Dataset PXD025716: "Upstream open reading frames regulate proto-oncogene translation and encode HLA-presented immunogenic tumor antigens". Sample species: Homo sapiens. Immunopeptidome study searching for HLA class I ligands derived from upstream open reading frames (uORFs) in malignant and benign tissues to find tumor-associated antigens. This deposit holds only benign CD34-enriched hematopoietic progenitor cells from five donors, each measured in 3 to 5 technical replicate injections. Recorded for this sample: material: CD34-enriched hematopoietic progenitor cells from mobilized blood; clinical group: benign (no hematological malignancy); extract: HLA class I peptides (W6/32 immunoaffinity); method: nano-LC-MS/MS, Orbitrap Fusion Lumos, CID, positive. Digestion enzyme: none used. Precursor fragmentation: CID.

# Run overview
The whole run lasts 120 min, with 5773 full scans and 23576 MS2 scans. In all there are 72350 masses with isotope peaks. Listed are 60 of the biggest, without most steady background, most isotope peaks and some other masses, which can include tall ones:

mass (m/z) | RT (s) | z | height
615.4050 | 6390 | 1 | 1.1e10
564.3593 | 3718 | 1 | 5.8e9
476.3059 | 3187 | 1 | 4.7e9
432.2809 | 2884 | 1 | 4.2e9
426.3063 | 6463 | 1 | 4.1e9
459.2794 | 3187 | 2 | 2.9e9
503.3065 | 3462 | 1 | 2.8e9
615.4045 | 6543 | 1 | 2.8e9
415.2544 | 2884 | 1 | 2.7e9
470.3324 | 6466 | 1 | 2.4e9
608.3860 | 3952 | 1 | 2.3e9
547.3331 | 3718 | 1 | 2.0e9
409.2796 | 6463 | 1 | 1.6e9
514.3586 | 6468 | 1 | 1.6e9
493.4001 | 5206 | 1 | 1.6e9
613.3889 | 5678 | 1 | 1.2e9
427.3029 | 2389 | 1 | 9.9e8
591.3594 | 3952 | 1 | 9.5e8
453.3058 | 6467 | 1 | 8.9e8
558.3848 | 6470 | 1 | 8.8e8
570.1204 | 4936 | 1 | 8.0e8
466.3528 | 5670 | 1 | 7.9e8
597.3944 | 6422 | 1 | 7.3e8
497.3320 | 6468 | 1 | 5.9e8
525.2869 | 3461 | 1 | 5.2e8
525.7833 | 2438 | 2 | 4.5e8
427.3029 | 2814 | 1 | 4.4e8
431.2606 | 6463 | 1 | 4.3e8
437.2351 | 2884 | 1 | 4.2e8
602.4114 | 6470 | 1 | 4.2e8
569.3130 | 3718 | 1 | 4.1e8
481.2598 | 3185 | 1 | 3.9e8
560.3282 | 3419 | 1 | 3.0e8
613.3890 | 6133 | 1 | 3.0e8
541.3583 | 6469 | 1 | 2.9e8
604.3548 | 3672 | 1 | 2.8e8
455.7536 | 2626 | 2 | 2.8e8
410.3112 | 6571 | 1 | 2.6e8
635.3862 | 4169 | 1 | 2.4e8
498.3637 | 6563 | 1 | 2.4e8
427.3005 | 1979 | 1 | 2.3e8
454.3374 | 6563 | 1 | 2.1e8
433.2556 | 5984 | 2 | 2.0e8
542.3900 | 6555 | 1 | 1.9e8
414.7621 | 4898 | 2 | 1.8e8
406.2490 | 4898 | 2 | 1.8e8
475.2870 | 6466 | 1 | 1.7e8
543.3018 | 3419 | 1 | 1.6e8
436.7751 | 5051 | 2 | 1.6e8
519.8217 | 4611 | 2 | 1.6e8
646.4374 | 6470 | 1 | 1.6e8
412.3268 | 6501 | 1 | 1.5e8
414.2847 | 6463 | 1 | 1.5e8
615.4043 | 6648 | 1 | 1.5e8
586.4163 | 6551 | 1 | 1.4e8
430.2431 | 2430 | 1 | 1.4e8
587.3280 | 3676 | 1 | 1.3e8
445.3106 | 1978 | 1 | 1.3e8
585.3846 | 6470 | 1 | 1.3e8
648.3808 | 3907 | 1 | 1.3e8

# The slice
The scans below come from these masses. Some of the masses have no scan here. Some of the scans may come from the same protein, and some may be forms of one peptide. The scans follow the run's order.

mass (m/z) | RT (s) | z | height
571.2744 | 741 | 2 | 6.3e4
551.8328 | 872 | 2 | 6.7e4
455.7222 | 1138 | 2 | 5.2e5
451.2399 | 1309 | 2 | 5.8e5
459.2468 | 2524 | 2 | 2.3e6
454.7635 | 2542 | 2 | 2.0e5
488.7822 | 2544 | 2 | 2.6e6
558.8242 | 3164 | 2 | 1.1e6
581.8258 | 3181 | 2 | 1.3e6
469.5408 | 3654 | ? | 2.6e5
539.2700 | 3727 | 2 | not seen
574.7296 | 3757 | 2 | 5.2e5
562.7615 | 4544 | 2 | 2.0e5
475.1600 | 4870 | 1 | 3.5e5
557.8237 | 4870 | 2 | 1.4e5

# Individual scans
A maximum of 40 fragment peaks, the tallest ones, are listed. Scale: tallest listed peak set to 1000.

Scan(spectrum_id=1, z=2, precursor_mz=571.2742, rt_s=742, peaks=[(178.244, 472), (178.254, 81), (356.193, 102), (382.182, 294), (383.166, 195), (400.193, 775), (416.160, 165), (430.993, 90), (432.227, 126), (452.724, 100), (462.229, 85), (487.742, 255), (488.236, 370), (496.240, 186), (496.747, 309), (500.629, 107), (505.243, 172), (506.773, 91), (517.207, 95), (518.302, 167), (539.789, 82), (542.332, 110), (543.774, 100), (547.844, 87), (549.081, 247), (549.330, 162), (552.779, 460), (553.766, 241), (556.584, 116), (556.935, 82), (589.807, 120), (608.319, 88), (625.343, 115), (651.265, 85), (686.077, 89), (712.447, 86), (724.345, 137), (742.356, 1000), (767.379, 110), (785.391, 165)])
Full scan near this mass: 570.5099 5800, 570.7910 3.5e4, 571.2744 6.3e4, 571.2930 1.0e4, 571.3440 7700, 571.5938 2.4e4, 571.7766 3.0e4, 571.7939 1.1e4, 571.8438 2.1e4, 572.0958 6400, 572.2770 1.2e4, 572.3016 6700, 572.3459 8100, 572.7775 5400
Call: QRDPKTHEM
Estimated confidence: firm
Ion assignments: 382.182 = b3-H2O, 383.166 = b3-NH3, 400.193 = b3, 416.160 = y3, 432.227 = b7^2, 487.742 = b8-H2O^2, 488.236 = b8-NH3^2, 496.747 = b8^2, 517.207 = y4, 608.319 = b5-NH3, 625.343 = b5, 724.345 = y6-H2O, 742.356 = y6

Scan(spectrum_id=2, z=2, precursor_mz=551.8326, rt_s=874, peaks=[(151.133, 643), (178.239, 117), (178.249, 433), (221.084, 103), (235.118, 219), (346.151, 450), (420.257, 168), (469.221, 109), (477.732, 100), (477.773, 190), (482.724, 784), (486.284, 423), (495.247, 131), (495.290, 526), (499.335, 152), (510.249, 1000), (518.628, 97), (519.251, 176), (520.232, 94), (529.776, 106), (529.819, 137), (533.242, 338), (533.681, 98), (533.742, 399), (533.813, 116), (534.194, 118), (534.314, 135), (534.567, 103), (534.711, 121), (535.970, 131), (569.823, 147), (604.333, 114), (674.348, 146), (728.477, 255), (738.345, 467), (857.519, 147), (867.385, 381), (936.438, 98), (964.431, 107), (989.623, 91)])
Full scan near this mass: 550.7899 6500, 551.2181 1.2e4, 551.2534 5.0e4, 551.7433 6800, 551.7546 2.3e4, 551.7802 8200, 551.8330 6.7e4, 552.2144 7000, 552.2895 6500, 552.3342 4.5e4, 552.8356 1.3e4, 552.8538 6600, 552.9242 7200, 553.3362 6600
Call: TRLKTKENL
Estimated confidence: good
Ion assignments: 420.257 = b7-H2O^2, 477.773 = b8-NH3^2, 486.284 = b8^2, 499.335 = b4, 604.333 = y5, 728.477 = b6, 857.519 = b7

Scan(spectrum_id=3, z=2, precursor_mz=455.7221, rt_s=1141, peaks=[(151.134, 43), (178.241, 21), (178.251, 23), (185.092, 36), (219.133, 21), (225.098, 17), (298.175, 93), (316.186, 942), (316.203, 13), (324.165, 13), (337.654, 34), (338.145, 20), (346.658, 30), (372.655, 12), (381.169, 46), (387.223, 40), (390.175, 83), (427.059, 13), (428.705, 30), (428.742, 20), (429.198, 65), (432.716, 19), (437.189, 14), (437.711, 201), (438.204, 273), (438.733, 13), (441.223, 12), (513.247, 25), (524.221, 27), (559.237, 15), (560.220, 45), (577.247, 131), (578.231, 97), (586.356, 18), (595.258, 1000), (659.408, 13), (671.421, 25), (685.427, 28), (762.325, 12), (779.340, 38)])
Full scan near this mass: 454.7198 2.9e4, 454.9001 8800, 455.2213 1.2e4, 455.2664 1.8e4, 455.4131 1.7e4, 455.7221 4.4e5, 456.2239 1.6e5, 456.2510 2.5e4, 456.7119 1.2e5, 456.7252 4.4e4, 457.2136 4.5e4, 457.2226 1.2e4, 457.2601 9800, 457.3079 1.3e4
Call: QHGNSAPSL
Estimated confidence: firm
Ion assignments: 185.092 = int PS, 219.133 = y2, 298.175 = y3-H2O, 316.186 = y3, 337.654 = b7-H2O^2, 338.145 = b7-NH3^2, 346.658 = b7^2, 381.169 = b8-H2O^2, 387.223 = y4, 390.175 = b8^2, 437.189 = b4, 524.221 = b5, 577.247 = b6-H2O, 578.231 = b6-NH3, 595.258 = b6, 779.340 = b8

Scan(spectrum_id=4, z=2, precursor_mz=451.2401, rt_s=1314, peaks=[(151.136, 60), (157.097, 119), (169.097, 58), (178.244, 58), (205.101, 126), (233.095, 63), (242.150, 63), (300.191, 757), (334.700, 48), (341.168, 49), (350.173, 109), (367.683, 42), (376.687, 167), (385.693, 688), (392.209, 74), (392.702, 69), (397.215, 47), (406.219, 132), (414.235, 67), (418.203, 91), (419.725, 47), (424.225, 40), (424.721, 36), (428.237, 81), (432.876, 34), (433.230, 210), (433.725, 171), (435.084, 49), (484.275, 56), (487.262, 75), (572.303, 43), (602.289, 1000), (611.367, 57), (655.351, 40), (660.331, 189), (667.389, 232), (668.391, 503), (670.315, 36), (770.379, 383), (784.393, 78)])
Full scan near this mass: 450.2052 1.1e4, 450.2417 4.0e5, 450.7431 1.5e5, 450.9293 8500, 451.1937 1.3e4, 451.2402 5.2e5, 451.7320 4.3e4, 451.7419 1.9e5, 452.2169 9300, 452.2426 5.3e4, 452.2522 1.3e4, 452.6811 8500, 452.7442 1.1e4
Call: SRSSPSPAL
Estimated confidence: firm
Ion assignments: 169.097 = int PA, 300.191 = y3, 341.168 = b7-H2O^2, 350.173 = b7^2, 376.687 = b8-H2O^2, 385.693 = b8^2, 418.203 = b4, 484.275 = y5, 602.289 = b6, 770.379 = b8

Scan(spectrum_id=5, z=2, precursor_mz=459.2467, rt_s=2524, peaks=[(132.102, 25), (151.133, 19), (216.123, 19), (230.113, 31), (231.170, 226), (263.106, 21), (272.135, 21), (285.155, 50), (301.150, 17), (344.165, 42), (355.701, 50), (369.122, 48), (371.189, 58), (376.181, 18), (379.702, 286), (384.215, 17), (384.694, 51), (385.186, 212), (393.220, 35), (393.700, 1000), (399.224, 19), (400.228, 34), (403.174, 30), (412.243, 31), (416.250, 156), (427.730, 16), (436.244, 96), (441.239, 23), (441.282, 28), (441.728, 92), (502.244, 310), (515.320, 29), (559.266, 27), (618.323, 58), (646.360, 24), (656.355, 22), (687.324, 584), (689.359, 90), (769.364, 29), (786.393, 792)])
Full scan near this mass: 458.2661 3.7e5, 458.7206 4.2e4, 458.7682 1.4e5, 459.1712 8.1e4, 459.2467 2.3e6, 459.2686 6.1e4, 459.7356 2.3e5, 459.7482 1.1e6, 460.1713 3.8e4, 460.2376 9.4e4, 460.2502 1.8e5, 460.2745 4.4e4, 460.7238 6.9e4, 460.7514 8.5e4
Call: DRMVGQVL
Estimated confidence: firm
Ion assignments: 132.102 = y1, 231.170 = y2, 272.135 = b2, 285.155 = int VGQ, 344.165 = b6^2, 384.694 = b7-H2O^2, 385.186 = b7-NH3^2, 393.220 = y7-NH3^2, 393.700 = b7^2, 399.224 = y4-NH3, 403.174 = b3, 416.250 = y4, 502.244 = b4, 515.320 = y5, 559.266 = b5, 646.360 = y6, 687.324 = b6, 769.364 = b7-NH3, 786.393 = b7

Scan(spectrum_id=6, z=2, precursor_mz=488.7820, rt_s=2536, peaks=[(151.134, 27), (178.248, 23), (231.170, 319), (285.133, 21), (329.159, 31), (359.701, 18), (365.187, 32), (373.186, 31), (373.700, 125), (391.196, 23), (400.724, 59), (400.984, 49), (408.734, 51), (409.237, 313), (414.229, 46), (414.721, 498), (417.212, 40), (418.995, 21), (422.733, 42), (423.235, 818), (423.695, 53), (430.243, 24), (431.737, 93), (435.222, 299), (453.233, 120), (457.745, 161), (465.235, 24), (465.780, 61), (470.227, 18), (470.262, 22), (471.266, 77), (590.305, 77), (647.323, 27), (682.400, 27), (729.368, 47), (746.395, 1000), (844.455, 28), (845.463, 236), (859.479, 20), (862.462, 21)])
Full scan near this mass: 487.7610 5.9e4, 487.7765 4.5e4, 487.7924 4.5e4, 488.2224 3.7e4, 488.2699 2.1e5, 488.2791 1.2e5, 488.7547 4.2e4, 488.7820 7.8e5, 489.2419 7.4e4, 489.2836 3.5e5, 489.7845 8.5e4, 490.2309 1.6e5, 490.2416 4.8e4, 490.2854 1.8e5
Call: YRGNVGVVL
Estimated confidence: firm
Ion assignments: 231.170 = y2, 365.187 = b7-NH3^2, 373.700 = b7^2, 414.229 = b8-H2O^2, 414.721 = b8-NH3^2, 423.235 = b8^2, 590.305 = b5, 647.323 = b6, 729.368 = b7-NH3, 746.395 = b7, 845.463 = b8

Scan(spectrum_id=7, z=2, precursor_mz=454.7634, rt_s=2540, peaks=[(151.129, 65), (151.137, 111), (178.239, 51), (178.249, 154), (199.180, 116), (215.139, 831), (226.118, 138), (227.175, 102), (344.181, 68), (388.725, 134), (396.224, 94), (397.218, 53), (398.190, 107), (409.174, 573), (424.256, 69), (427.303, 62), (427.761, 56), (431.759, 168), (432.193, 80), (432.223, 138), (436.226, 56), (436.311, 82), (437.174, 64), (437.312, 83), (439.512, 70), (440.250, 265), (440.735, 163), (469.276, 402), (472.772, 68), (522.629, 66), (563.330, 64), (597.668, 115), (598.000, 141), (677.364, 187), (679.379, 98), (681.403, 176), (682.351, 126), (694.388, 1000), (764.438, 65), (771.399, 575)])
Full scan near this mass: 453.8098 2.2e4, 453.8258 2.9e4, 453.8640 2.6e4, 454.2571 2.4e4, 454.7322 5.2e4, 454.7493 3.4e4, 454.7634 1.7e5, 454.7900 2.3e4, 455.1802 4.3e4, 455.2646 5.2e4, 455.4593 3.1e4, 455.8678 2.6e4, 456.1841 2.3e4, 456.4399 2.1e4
Call: LIAGNPQPV
Estimated confidence: good
Ion assignments: 199.180 = a2, 215.139 = y2, 226.118 = int PQ, 227.175 = b2, 440.250 = y4, 469.276 = b5, 677.364 = b7-NH3, 682.351 = y7, 694.388 = b7

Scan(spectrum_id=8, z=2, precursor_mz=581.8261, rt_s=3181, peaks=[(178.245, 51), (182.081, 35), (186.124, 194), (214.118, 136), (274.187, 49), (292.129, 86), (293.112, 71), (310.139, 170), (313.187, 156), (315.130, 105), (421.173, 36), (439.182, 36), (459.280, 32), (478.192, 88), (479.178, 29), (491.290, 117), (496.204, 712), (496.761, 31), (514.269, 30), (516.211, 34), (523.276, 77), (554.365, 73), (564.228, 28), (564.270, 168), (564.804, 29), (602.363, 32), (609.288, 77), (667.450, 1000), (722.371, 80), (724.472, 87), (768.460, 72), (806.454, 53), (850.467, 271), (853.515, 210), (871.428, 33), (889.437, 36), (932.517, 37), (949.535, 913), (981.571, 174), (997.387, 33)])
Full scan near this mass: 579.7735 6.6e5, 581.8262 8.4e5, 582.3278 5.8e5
Call: NVVKLLGEQY
Estimated confidence: firm
Ion assignments: 182.081 = y1, 186.124 = a2, 214.118 = b2, 292.129 = y2-H2O, 293.112 = y2-NH3, 310.139 = y2, 313.187 = b3, 315.130 = int GEQ, 421.173 = y3-H2O, 439.182 = y3, 478.192 = y4-H2O, 479.178 = y4-NH3, 491.290 = b9^2, 496.204 = y4, 554.365 = b5, 609.288 = y5, 667.450 = b6, 722.371 = y6, 724.472 = b7, 850.467 = y7, 853.515 = b8, 932.517 = y8-NH3, 949.535 = y8, 981.571 = b9

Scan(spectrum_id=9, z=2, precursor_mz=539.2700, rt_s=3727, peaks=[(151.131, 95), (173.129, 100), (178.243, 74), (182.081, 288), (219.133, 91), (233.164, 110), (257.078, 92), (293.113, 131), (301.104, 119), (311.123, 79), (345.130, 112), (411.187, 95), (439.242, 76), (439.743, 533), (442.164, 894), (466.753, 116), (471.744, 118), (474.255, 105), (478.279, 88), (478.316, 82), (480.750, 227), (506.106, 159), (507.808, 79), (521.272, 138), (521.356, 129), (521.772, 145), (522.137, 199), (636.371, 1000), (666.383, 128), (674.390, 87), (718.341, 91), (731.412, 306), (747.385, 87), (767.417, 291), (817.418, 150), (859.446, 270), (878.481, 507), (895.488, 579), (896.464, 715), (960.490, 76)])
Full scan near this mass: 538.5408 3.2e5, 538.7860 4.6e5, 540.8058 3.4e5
Call: LPPNTIMEY
Estimated confidence: good
Ion assignments: 182.081 = y1, 293.113 = y2-H2O, 311.123 = y2, 442.164 = y3, 636.371 = b6, 767.417 = b7

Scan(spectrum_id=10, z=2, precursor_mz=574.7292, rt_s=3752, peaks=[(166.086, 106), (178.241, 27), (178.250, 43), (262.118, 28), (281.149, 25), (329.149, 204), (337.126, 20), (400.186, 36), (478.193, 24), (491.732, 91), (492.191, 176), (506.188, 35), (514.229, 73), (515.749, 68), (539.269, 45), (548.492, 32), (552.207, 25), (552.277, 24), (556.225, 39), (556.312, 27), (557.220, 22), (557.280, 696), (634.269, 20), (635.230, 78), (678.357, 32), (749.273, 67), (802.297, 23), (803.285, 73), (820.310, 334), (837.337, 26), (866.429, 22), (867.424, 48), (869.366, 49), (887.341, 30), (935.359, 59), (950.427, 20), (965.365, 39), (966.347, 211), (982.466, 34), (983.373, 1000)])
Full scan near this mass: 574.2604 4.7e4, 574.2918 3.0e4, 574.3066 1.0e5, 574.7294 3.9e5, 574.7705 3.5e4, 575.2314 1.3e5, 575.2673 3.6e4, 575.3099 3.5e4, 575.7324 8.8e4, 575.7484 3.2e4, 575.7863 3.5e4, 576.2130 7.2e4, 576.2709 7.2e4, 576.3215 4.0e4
Call: NFDEENAYF
Estimated confidence: firm
Ion assignments: 166.086 = y1, 262.118 = b2, 329.149 = y2, 400.186 = y3, 478.193 = a4, 506.188 = b4, 514.229 = y4, 635.230 = b5, 749.273 = b6, 802.297 = b7-H2O, 803.285 = b7-NH3, 820.310 = b7, 887.341 = y7, 965.365 = b8-H2O, 966.347 = b8-NH3, 983.373 = b8

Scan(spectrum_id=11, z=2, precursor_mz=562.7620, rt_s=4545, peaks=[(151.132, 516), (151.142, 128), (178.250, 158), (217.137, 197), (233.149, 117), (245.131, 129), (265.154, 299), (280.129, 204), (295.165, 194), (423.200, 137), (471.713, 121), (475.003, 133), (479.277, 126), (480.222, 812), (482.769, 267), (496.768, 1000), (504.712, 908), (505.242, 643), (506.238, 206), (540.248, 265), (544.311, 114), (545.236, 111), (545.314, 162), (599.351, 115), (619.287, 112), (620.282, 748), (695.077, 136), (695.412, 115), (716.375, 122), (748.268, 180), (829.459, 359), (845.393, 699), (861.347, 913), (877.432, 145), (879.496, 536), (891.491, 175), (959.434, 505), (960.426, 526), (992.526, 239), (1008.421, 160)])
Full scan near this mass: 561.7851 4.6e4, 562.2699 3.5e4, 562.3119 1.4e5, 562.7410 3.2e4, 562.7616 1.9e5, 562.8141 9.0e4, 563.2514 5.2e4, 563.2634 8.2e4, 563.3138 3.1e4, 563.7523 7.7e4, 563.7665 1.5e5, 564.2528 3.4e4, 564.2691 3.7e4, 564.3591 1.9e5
Call: NPFFNPQNF
Estimated confidence: firm
Ion assignments: 280.129 = y2, 505.242 = y4, 506.238 = b4, 619.287 = y5, 620.282 = b5, 845.393 = b7, 959.434 = b8
Probable co-eluting peptide: MLDSLRIYL, 2+, precursor 562.31. Ions: 245.131 = b2, 295.165 = y2, 716.375 = b6, 829.459 = b7, 879.496 = y7, 992.526 = b8

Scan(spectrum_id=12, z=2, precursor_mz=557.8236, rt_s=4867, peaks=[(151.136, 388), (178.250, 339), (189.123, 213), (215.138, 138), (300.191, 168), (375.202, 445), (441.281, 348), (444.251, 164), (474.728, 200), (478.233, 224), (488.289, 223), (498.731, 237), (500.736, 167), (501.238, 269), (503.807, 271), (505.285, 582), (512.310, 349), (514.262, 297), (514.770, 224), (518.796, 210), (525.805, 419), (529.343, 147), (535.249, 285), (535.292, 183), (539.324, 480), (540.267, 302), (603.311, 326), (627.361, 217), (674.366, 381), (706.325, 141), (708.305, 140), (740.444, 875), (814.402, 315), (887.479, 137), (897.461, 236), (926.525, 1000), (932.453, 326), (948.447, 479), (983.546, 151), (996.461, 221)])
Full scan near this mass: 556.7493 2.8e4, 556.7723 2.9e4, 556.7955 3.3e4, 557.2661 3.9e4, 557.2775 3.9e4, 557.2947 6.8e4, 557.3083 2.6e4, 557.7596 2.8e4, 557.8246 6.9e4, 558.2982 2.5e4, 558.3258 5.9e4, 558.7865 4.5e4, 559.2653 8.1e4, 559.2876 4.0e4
Call: KLAQWLWGL
Estimated confidence: firm
Ion assignments: 189.123 = y2, 375.202 = y3, 441.281 = b4, 488.289 = y4, 627.361 = b5, 674.366 = y5, 740.444 = b6, 926.525 = b7, 983.546 = b8

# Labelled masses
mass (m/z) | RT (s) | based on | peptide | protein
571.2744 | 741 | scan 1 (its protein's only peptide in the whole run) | QRDPKTHEM | PIK3C3 (rests on one peptide)
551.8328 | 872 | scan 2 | TRLKTKENL | CAVIN1
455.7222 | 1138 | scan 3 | QHGNSAPSL | SYNRG
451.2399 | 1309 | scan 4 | SRSSPSPAL | SYNRG
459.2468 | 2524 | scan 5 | DRMVGQVL | EIF2S3
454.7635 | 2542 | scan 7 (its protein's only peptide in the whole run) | LIAGNPQPV | CSTF2 (rests on one peptide)
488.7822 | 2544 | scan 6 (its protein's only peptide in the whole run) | YRGNVGVVL | DUT (rests on one peptide)
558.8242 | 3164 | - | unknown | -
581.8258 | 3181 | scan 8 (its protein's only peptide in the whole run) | NVVKLLGEQY | DPF2 (rests on one peptide)
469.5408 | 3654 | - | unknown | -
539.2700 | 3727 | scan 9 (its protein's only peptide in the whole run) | LPPNTIMEY | EIF4E2 (rests on one peptide)
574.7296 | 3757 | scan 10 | NFDEENAYF | DDX42
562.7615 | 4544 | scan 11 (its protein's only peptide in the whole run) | NPFFNPQNF | SCYL2 (rests on one peptide)
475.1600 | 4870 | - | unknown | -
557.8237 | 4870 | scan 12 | KLAQWLWGL | DPM3

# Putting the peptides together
- Scans 3 and 4: 2 peptides of Synergin gamma (SYNRG, Q9UMZ2). These scans cover residues 490-498 and 1082-1090 of its 1314 residues.